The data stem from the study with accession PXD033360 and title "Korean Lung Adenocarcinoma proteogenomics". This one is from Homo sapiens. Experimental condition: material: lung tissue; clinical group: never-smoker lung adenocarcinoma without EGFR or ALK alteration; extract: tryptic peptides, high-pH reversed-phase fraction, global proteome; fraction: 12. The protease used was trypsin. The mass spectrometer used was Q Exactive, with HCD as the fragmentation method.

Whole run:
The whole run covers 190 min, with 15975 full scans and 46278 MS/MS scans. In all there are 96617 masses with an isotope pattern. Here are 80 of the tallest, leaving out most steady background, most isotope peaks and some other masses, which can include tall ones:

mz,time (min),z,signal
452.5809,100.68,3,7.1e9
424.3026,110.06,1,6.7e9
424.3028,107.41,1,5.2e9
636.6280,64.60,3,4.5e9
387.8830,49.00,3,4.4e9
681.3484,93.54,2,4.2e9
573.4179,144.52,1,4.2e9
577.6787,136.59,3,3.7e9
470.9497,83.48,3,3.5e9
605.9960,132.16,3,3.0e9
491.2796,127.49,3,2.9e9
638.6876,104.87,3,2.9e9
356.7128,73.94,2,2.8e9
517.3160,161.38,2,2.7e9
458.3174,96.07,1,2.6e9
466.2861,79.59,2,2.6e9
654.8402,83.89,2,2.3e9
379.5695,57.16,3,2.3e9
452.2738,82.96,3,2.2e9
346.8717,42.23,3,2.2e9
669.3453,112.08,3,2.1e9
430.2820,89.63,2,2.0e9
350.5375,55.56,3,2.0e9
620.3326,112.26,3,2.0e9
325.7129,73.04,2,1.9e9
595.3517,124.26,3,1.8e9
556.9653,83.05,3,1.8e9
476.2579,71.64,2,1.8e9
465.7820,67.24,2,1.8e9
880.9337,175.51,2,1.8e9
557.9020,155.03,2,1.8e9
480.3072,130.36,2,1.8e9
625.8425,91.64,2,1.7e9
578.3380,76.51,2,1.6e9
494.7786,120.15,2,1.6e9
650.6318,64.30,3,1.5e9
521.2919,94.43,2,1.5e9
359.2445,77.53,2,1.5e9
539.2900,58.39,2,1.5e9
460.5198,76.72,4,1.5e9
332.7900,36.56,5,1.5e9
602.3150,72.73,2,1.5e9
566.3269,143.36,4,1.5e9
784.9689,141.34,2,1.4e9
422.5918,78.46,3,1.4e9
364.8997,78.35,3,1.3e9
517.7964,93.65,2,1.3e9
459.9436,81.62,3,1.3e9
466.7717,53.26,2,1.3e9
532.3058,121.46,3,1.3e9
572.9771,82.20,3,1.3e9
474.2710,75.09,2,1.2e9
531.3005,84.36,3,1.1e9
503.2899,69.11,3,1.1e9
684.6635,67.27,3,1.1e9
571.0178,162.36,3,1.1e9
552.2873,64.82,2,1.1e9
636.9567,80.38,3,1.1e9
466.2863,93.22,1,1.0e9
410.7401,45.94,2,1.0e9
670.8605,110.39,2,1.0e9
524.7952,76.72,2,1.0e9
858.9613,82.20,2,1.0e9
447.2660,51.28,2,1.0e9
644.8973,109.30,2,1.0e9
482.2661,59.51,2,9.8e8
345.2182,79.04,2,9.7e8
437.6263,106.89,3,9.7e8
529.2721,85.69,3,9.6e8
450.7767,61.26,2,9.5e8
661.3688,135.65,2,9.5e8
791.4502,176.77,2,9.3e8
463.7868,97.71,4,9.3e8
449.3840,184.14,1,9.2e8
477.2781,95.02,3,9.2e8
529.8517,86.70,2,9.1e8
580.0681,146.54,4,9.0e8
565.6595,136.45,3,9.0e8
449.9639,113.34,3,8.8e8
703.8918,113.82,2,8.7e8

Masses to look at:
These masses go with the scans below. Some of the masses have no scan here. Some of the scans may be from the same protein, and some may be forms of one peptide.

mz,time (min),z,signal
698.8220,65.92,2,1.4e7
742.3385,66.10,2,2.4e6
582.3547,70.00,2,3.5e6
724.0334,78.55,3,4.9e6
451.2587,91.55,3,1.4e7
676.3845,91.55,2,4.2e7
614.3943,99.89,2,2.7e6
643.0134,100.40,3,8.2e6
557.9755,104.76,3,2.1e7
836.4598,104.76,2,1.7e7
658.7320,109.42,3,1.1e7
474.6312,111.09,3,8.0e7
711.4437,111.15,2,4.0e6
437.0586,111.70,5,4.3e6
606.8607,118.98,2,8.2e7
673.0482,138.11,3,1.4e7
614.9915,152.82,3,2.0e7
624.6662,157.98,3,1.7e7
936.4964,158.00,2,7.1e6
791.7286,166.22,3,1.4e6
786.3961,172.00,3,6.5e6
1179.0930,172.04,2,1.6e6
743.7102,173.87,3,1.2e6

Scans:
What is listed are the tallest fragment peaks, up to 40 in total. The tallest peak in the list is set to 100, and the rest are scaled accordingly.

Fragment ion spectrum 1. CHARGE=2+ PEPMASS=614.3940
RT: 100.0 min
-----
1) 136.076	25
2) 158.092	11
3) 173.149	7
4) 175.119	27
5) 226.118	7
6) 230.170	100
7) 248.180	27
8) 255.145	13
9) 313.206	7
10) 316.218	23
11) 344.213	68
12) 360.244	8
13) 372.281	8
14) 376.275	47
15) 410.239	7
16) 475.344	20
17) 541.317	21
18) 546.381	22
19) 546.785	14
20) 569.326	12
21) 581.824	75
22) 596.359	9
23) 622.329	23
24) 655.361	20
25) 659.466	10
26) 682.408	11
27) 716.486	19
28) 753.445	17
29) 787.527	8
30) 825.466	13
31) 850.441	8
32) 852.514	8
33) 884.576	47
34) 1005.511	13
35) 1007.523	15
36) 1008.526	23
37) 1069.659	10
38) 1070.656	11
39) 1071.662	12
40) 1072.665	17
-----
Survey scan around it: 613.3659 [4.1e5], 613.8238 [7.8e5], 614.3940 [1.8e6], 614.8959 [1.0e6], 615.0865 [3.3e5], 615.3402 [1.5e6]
Suggested sequence: [TMT6plex]-NPAGLAVK[TMT6plex] - 99%
Peak labels:
- 376.275: y1
- 475.344: y2
- 546.381: y3
- 659.466: y4
- 716.486: y5
- 787.527: y6
- 884.576: y7
- 344.213: b1
- 569.326: b4
- 682.408: b5
- 753.445: b6
- 852.514: b7
- 316.218: a1
- 226.118: internal-PAG
- 410.239: internal-PAGLA
- 230.170: intact tag

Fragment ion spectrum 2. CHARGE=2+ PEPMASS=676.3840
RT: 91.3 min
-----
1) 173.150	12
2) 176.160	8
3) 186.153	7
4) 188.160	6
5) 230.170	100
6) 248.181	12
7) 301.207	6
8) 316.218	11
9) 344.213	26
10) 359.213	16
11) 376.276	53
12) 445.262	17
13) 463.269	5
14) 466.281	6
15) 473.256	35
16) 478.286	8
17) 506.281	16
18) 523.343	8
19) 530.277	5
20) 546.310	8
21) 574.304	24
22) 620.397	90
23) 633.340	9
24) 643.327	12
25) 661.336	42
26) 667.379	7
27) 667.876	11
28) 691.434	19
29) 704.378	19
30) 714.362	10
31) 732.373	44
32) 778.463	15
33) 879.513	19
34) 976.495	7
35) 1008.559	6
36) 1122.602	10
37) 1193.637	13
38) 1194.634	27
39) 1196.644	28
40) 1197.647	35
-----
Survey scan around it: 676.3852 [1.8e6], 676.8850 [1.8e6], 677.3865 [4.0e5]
Suggested sequence: [TMT6plex]-NETSAPFK[TMT6plex] - 99%
Peak labels:
- 376.276: y1
- 523.343: y2
- 620.397: y3
- 691.434: y4
- 778.463: y5
- 879.513: y6
- 1008.559: y7
- 344.213: b1
- 473.256: b2
- 574.304: b3
- 661.336: b4
- 732.373: b5
- 976.495: b7
- 643.327: b4-H2O
- 714.362: b5-H2O
- 316.218: a1
- 445.262: a2
- 546.310: a3
- 633.340: a4
- 704.378: a5
- 667.379: precursor-H2O^2+
- 667.876: precursor-NH3^2+
- 230.170: intact tag

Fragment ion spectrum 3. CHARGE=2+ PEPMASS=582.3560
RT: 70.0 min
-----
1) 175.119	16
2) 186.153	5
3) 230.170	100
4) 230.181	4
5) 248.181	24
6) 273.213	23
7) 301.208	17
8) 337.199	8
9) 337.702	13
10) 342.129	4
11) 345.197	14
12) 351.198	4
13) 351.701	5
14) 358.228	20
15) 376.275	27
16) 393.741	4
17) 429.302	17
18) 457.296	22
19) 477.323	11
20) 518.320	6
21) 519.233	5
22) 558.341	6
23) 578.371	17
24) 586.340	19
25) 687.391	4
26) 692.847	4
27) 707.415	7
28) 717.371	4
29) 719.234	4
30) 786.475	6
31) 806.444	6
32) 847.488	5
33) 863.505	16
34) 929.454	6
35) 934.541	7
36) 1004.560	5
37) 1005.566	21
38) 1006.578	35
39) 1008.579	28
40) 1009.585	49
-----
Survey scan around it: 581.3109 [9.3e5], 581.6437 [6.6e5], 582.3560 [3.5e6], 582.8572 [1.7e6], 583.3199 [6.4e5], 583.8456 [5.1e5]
Suggested sequence: [TMT6plex]-AGVETTK[TMT6plex] - 99%
Peak labels:
- 376.275: y1
- 477.323: y2
- 578.371: y3
- 707.415: y4
- 863.505: y6
- 301.208: b1
- 358.228: b2
- 457.296: b3
- 586.340: b4
- 687.391: b5
- 273.213: a1
- 429.302: a3
- 230.170: intact tag

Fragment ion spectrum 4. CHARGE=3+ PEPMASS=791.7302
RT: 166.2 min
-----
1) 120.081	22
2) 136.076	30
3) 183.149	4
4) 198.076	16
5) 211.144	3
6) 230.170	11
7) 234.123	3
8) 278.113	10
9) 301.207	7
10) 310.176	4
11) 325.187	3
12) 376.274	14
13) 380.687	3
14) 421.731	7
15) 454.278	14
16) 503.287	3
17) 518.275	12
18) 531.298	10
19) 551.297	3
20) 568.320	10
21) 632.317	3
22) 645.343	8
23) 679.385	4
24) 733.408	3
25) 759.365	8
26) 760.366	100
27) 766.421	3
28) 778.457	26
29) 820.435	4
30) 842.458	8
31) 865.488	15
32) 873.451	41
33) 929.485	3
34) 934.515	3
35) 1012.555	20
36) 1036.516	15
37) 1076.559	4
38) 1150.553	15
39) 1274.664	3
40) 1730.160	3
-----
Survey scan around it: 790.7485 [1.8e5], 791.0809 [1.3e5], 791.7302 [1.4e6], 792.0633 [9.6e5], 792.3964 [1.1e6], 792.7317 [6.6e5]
Suggested sequence: [TMT6plex]-ATENDIYNFFSPLNPM[Oxidation]RV - 85%; or [TMT6plex]-ATENDIYNFFSPLNP[Oxidation]MRV - 15%
Peak labels for the first candidate:
- 518.275: y4
- 632.317: y5
- 842.458: y7
- 421.731: y7^2+
- 929.485: y8
- 1076.559: y9
- 301.207: b1
- 531.298: b3
- 645.343: b4
- 760.366: b5
- 873.451: b6
- 1036.516: b7
- 1150.553: b8
- 454.278: y4-CH4SO
- 568.320: y5-CH4SO
- 778.457: y7-CH4SO
- 865.488: y8-CH4SO
- 1012.555: y9-CH4SO
- 183.149: internal-PL-CO
- 211.144: internal-PL
- 278.113: internal-YN
- 325.187: internal-PLN
- 120.081: imm. F
- 136.076: imm. Y
- 230.170: intact tag

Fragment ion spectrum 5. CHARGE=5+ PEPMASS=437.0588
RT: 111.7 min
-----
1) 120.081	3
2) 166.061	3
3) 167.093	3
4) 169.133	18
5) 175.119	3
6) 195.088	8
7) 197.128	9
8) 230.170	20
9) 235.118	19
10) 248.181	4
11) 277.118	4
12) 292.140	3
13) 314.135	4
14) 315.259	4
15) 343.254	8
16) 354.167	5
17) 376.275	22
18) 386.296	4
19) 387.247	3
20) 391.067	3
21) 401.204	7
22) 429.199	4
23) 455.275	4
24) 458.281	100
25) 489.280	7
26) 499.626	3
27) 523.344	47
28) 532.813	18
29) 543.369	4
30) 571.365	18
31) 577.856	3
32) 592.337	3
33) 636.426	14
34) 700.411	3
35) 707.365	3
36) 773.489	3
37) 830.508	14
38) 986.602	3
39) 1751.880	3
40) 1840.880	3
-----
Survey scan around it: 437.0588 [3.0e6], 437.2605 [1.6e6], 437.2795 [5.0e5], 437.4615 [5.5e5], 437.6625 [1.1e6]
Suggested sequence: [TMT6plex]-LDINPVVHPHGHIFK[TMT6plex] - 99%
Peak labels:
- 376.275: y1
- 523.344: y2
- 636.426: y3
- 773.489: y4
- 387.247: y4^2+
- 830.508: y5
- 532.813: y7^2+
- 700.411: y10^2+
- 499.626: y11^3+
- 343.254: b1
- 458.281: b2
- 571.365: b3
- 315.259: a1
- 543.369: a3
- 167.093: internal-HG-CO
- 169.133: internal-PV-CO
- 195.088: internal-HG
- 197.128: internal-PV
- 235.118: internal-HP
- 292.140: internal-PHG
- 429.199: internal-HPHG
- 120.081: imm. F
- 230.170: intact tag

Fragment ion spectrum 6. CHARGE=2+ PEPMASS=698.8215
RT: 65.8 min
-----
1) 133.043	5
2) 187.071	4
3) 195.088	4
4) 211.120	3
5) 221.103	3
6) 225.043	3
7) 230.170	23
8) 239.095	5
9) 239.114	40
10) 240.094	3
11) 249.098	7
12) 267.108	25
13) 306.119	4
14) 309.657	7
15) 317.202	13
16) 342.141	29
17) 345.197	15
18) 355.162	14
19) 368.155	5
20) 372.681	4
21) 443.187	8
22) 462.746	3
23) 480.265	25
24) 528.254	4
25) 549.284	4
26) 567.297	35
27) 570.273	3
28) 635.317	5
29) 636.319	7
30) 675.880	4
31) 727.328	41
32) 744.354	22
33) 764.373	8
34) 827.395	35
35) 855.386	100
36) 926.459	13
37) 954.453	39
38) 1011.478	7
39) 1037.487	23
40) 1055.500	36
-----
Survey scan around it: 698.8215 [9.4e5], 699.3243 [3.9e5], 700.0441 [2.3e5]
Suggested sequence: [TMT6plex]-SYSC[Carbamidomethyl]QVTHEG - 99%
Peak labels:
- 342.141: y3
- 443.187: y4
- 317.202: b1
- 480.265: b2
- 567.297: b3
- 727.328: b4
- 855.386: b5
- 954.453: b6
- 1055.500: b7
- 187.071: y2-H2O
- 549.284: b3-H2O
- 1037.487: b7-H2O
- 827.395: a5
- 926.459: a6
- 211.120: internal-TH-CO
- 221.103: internal-TH-H2O
- 239.114: internal-TH
- 249.098: internal-HE-H2O
- 267.108: internal-HE
- 368.155: internal-THE
- 133.043: imm. C(cam)
- 230.170: intact tag

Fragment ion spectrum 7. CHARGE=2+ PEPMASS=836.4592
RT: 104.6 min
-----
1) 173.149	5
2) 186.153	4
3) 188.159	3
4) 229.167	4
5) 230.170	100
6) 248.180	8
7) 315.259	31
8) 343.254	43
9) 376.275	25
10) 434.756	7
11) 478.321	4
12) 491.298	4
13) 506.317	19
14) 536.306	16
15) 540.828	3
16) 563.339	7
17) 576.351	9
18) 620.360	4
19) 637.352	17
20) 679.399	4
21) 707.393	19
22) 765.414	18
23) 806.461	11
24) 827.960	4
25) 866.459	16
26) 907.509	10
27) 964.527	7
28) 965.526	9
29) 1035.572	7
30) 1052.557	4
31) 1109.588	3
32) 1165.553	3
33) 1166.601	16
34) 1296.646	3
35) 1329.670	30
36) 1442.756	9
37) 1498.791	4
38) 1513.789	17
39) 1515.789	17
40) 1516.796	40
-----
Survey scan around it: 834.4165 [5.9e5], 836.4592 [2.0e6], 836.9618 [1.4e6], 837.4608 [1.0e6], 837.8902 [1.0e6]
Suggested sequence: [TMT6plex]-IYGGSVTGATC[Carbamidomethyl]K[TMT6plex] - 99%
Peak labels:
- 376.275: y1
- 536.306: y2
- 637.352: y3
- 765.414: y5
- 866.459: y6
- 965.526: y7
- 1052.557: y8
- 1109.588: y9
- 1166.601: y10
- 1329.670: y11
- 343.254: b1
- 506.317: b2
- 563.339: b3
- 620.360: b4
- 707.393: b5
- 806.461: b6
- 907.509: b7
- 964.527: b8
- 1035.572: b9
- 1296.646: b11
- 315.259: a1
- 478.321: a2
- 679.399: a5
- 230.170: intact tag

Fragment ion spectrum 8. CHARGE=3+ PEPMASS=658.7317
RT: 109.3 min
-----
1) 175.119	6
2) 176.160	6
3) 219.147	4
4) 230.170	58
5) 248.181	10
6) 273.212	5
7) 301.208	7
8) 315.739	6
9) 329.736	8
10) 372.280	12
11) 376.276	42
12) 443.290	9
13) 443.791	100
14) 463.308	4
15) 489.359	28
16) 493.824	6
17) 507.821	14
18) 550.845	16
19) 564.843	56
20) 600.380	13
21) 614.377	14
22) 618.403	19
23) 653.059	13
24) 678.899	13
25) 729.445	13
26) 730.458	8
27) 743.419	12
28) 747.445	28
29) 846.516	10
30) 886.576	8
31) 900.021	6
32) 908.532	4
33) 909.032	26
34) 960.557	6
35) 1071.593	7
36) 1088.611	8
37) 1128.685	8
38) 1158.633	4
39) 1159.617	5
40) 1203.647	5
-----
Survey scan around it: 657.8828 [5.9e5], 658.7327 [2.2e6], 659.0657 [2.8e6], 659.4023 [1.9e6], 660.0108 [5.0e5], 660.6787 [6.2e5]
Suggested sequence: [TMT6plex]-AK[TMT6plex]IDQNVEELK[TMT6plex] - 99%
Peak labels:
- 376.276: y1
- 489.359: y2
- 618.403: y3
- 747.445: y4
- 846.516: y5
- 960.557: y6
- 1088.611: y7
- 1203.647: y8
- 301.208: b1
- 329.736: b2^2+
- 886.576: b4
- 443.791: b4^2+
- 507.821: b5^2+
- 1128.685: b6
- 564.843: b6^2+
- 614.377: b7^2+
- 678.899: b8^2+
- 743.419: b9^2+
- 1071.593: y7-NH3
- 273.212: a1
- 653.059: precursor-NH3^3+
- 230.170: intact tag

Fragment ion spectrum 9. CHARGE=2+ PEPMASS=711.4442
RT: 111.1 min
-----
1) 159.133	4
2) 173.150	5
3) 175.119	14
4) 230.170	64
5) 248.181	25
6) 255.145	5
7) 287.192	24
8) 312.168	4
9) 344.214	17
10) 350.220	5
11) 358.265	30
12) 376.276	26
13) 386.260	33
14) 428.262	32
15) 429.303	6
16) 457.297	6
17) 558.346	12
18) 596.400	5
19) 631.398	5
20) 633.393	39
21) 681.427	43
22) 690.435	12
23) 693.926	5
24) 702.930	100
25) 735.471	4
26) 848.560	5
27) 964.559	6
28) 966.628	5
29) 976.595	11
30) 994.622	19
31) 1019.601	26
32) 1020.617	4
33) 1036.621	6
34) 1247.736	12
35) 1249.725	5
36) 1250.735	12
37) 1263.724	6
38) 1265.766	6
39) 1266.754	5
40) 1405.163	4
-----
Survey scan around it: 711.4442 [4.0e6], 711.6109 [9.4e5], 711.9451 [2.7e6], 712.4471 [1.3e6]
Suggested sequence: [TMT6plex]-GVPIRLEVGPR - 99%
Peak labels:
- 175.119: y1
- 428.262: y4
- 1036.621: y9
- 287.192: b1
- 386.260: b2
- 596.400: b4
- 994.622: b7
- 255.145: y2-NH3
- 312.168: y3-NH3
- 1019.601: y9-NH3
- 735.471: b5-NH3
- 848.560: b6-NH3
- 358.265: a2
- 966.628: a7
- 702.930: precursor-NH3^2+
- 230.170: intact tag

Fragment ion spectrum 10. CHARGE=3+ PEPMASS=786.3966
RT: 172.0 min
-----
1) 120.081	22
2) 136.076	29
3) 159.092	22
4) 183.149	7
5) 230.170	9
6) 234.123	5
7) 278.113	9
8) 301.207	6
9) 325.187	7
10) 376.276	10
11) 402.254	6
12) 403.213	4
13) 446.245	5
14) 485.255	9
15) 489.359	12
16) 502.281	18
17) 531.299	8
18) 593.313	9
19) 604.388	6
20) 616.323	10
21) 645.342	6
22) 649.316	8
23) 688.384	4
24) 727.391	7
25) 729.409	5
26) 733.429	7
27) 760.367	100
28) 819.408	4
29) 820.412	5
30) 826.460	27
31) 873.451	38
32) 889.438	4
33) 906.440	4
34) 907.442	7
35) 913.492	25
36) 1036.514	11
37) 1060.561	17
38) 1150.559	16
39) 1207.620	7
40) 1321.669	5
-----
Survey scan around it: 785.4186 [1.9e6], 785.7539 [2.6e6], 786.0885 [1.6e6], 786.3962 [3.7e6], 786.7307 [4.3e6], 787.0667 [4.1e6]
Relative to scan 4, the neutral mass is about 16.00 Da lighter. The peaks in common include that scan's b1, b3, b4, b5, b6, b7 and b8. Shifted by that mass: scan 4's y4 to 502.281, y5 to 616.323, y7 to 826.460, y8 to 913.492, y9 to 1060.561.
Suggested sequence: [TMT6plex]-ATENDIYNFFSPLNPMRV - 99%
Peak labels:
- 502.281: y4
- 616.323: y5
- 729.409: y6
- 826.460: y7
- 913.492: y8
- 1060.561: y9
- 1207.620: y10
- 1321.669: y11
- 301.207: b1
- 402.254: b2
- 531.299: b3
- 645.342: b4
- 760.367: b5
- 873.451: b6
- 1036.514: b7
- 1150.559: b8
- 485.255: y4-NH3
- 278.113: internal-YN
- 325.187: internal-PLN
- 120.081: imm. F
- 136.076: imm. Y
- 230.170: intact tag

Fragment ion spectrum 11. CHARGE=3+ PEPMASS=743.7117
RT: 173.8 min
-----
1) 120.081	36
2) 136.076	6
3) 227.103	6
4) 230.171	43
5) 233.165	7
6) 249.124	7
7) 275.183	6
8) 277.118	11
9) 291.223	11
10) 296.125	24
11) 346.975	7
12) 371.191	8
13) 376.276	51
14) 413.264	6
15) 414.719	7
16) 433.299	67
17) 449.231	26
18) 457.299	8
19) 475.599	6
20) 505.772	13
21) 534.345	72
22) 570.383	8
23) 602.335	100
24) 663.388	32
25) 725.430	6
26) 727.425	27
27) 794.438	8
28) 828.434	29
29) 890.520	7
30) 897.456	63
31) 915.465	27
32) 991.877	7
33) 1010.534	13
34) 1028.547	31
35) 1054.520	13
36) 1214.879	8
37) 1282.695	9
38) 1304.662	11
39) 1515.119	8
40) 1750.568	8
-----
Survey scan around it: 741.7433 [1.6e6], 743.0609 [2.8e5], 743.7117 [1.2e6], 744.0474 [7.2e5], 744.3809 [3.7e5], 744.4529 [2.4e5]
Suggested sequence: [TMT6plex]-GSLDPESIFEMMETGK[TMT6plex] - 99%
Peak labels:
- 376.276: y1
- 433.299: y2
- 534.345: y3
- 663.388: y4
- 794.438: y5
- 1054.520: y7
- 602.335: b4
- 828.434: b6
- 915.465: b7
- 1028.547: b8
- 1304.662: b10
- 897.456: b7-H2O
- 1010.534: b8-H2O
- 227.103: internal-PE
- 249.124: internal-FE-CO
- 277.118: internal-FE
- 120.081: imm. F
- 230.171: intact tag

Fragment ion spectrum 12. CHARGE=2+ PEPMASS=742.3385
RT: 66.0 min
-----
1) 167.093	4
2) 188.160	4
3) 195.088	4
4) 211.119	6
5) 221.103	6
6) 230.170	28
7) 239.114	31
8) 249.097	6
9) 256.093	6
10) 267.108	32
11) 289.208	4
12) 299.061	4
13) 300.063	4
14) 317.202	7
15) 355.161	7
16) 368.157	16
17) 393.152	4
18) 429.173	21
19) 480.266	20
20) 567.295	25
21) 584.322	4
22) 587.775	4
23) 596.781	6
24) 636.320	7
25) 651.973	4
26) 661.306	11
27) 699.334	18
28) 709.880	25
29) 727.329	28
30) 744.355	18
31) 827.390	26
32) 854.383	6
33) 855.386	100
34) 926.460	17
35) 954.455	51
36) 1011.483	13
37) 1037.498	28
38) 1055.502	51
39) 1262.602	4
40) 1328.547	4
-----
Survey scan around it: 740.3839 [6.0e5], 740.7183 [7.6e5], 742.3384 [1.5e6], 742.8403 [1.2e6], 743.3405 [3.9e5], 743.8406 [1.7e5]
Compared with scan 6, this peptide measures about 87.03 Da heavier. Shared peaks include scan 6's b1, b2, b3, b4, b5, b6 and b7. Shifted by that mass: that scan's y3 to 429.173 (y4 here).
Suggested sequence: [TMT6plex]-SYSC[Carbamidomethyl]QVTHEGS - 99%
Peak labels:
- 429.173: y4
- 317.202: b1
- 480.266: b2
- 567.295: b3
- 727.329: b4
- 855.386: b5
- 954.455: b6
- 1055.502: b7
- 596.781: b8^2+
- 661.306: b9^2+
- 1037.498: b7-H2O
- 587.775: b8-H2O^2+
- 289.208: a1
- 699.334: a4
- 827.390: a5
- 926.460: a6
- 211.119: internal-TH-CO
- 221.103: internal-TH-H2O
- 239.114: internal-TH
- 249.097: internal-HE-H2O
- 267.108: internal-HE
- 368.157: internal-THE
- 230.170: intact tag

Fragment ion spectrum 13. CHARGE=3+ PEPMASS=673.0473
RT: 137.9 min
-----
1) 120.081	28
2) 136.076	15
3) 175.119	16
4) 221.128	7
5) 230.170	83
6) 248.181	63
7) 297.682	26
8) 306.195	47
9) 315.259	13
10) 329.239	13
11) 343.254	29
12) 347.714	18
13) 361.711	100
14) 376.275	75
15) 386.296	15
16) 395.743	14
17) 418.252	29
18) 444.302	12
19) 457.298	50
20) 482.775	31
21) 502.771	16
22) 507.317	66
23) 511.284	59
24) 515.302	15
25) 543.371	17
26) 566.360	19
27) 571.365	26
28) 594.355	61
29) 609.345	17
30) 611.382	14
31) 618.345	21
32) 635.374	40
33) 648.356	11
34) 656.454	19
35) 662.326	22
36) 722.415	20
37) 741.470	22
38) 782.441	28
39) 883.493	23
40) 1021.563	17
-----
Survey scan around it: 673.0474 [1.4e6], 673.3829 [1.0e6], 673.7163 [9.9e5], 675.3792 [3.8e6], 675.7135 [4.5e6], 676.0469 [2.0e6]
Suggested sequence: [TMT6plex]-LNHQLEGLTFQMK[TMT6plex] - 99%
Peak labels:
- 376.275: y1
- 507.317: y2
- 635.374: y3
- 782.441: y4
- 883.493: y5
- 343.254: b1
- 457.298: b2
- 594.355: b3
- 297.682: b3^2+
- 722.415: b4
- 361.711: b4^2+
- 418.252: b5^2+
- 482.775: b6^2+
- 1021.563: b7
- 511.284: b7^2+
- 618.345: b9^2+
- 502.771: b7-NH3^2+
- 609.345: b9-H2O^2+
- 315.259: a1
- 566.360: a3
- 120.081: imm. F
- 230.170: intact tag

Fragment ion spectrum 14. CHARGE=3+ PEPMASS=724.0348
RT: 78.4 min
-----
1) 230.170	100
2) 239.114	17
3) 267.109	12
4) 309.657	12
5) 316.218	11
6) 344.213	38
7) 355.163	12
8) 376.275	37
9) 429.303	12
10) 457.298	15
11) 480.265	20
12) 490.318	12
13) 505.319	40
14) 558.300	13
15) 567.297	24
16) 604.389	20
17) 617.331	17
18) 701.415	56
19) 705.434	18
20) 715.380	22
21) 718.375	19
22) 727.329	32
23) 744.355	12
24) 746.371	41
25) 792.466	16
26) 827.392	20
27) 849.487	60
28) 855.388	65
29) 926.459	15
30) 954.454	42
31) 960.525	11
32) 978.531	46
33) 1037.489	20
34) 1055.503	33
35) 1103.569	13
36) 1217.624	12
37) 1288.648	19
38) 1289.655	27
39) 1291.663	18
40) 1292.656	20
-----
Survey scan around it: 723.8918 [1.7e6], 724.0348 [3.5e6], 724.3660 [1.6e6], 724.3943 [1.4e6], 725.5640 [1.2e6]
Compared with scan 12, the neutral mass is about 686.42 Da heavier. Recurring here: scan 12's b2, b3, b4, b5, b6 and b7.
Suggested sequence: [TMT6plex]-SYSC[Carbamidomethyl]QVTHEGSTVEK[TMT6plex] - 99%
Peak labels:
- 376.275: y1
- 505.319: y2
- 604.389: y3
- 705.434: y4
- 792.466: y5
- 849.487: y6
- 978.531: y7
- 558.300: y8^2+
- 480.265: b2
- 567.297: b3
- 727.329: b4
- 855.388: b5
- 954.454: b6
- 1055.503: b7
- 344.213: y4-H2O^2+
- 960.525: y7-H2O
- 1037.489: b7-H2O
- 827.392: a5
- 926.459: a6
- 239.114: internal-TH
- 267.109: internal-HE
- 230.170: intact tag

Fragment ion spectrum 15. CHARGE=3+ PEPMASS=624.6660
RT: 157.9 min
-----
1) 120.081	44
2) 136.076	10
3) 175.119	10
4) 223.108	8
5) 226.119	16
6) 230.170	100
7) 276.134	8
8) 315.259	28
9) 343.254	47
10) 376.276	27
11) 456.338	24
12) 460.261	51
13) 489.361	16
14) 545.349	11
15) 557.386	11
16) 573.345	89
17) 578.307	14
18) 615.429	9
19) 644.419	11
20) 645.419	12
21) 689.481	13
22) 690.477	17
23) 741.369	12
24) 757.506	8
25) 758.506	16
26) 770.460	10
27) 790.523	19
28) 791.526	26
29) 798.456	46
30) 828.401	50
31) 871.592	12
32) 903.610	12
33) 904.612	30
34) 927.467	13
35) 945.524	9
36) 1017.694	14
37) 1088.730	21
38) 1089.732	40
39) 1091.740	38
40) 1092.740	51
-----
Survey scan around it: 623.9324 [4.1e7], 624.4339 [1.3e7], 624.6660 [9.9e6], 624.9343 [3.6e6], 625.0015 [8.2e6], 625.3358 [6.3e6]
Suggested sequence: [TMT6plex]-TELPQFVSYFQQR - 99%
Peak labels:
- 175.119: y1
- 578.307: y4
- 741.369: y5
- 828.401: y6
- 927.467: y7
- 460.261: b2
- 573.345: b3
- 798.456: b5
- 945.524: b6
- 545.349: a3
- 770.460: a5
- 120.081: imm. F
- 136.076: imm. Y
- 230.170: intact tag

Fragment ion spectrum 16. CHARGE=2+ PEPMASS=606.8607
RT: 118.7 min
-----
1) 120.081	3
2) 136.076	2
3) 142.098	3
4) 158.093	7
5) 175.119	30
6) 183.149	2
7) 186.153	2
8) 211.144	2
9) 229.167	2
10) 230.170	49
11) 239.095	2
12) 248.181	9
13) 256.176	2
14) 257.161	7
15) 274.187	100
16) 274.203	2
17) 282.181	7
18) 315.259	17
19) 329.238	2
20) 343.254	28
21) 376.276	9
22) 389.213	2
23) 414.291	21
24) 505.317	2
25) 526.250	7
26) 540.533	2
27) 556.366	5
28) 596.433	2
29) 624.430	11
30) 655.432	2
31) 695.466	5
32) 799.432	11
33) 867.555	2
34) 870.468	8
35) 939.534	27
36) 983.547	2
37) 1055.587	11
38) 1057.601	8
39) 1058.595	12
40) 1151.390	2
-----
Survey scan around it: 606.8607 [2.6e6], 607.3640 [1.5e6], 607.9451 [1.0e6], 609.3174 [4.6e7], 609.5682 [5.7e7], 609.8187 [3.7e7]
Suggested sequence: [TMT6plex]-LAPLAEDVR - 99%
Peak labels:
- 175.119: y1
- 274.187: y2
- 389.213: y3
- 799.432: y7
- 870.468: y8
- 343.254: b1
- 414.291: b2
- 624.430: b4
- 695.466: b5
- 939.534: b7
- 158.093: y1-NH3
- 256.176: y2-H2O
- 257.161: y2-NH3
- 315.259: a1
- 596.433: a4
- 183.149: internal-PL-CO
- 211.144: internal-PL
- 282.181: internal-APL
- 526.250: internal-PLAED
- 230.170: intact tag

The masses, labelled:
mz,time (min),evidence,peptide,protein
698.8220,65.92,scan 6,[TMT6plex]-SYSC[Carbamidomethyl]QVTHEG,Immunoglobulin lambda-1 light chain (P0DOX8) (or a close relative)
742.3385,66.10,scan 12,[TMT6plex]-SYSC[Carbamidomethyl]QVTHEGS,Immunoglobulin lambda-1 light chain (P0DOX8) (or a close relative)
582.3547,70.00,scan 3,[TMT6plex]-AGVETTK[TMT6plex],Immunoglobulin lambda-1 light chain (P0DOX8) (or a close relative)
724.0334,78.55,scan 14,[TMT6plex]-SYSC[Carbamidomethyl]QVTHEGSTVEK[TMT6plex],Immunoglobulin lambda-1 light chain (P0DOX8) (or a close relative)
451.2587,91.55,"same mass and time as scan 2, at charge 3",[TMT6plex]-NETSAPFK[TMT6plex],EPRS1
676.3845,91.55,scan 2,[TMT6plex]-NETSAPFK[TMT6plex],EPRS1
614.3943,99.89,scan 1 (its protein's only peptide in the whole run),[TMT6plex]-NPAGLAVK[TMT6plex],WWC3 (rests on one peptide)
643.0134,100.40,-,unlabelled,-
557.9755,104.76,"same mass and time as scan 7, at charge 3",[TMT6plex]-IYGGSVTGATC[Carbamidomethyl]K[TMT6plex],TPI1
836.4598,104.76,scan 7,[TMT6plex]-IYGGSVTGATC[Carbamidomethyl]K[TMT6plex],TPI1
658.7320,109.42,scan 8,[TMT6plex]-AK[TMT6plex]IDQNVEELK[TMT6plex],APOA4
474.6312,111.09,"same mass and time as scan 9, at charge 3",[TMT6plex]-GVPIRLEVGPR,EPRS1
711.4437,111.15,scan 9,[TMT6plex]-GVPIRLEVGPR,EPRS1
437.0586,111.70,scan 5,[TMT6plex]-LDINPVVHPHGHIFK[TMT6plex],TTLL12
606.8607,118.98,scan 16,[TMT6plex]-LAPLAEDVR,APOA4
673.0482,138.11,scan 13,[TMT6plex]-LNHQLEGLTFQMK[TMT6plex],APOA4
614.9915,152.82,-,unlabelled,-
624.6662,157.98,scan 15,[TMT6plex]-TELPQFVSYFQQR,TTLL12
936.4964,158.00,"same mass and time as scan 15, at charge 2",[TMT6plex]-TELPQFVSYFQQR,TTLL12
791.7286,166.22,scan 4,[TMT6plex]-ATENDIYNFFSPLNPM[Oxidation]RV (site uncertain),HNRNPH2
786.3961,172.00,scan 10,[TMT6plex]-ATENDIYNFFSPLNPMRV,HNRNPH2
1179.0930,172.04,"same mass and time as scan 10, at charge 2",[TMT6plex]-ATENDIYNFFSPLNPMRV,HNRNPH2
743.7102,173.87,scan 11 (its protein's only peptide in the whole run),[TMT6plex]-GSLDPESIFEMMETGK[TMT6plex],EXOSC7 (rests on one peptide)

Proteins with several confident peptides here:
- Scans 2 and 9: 2 peptides of Bifunctional glutamate/proline--tRNA ligase (EPRS1, P07814). These scans cover residues 726-733 and 1362-1372 of its 1512 residues.
- Scans 3, 6, 12 and 14: 4 peptides of Immunoglobulin lambda-1 light chain (P0DOX8). These scans cover residues 161-167 and 194-208 of its 216 residues. Each could also come from a close relative.
- Scans 5 and 15: 2 peptides of Tubulin--tyrosine ligase-like protein 12 (TTLL12, Q14166). These scans cover residues 292-306 and 395-407 of its 644 residues.
- Scans 8, 13 and 16: 3 peptides of Apolipoprotein A-IV (APOA4, P06727). These scans cover residues 188-198, 234-246 and 267-275 of its 396 residues.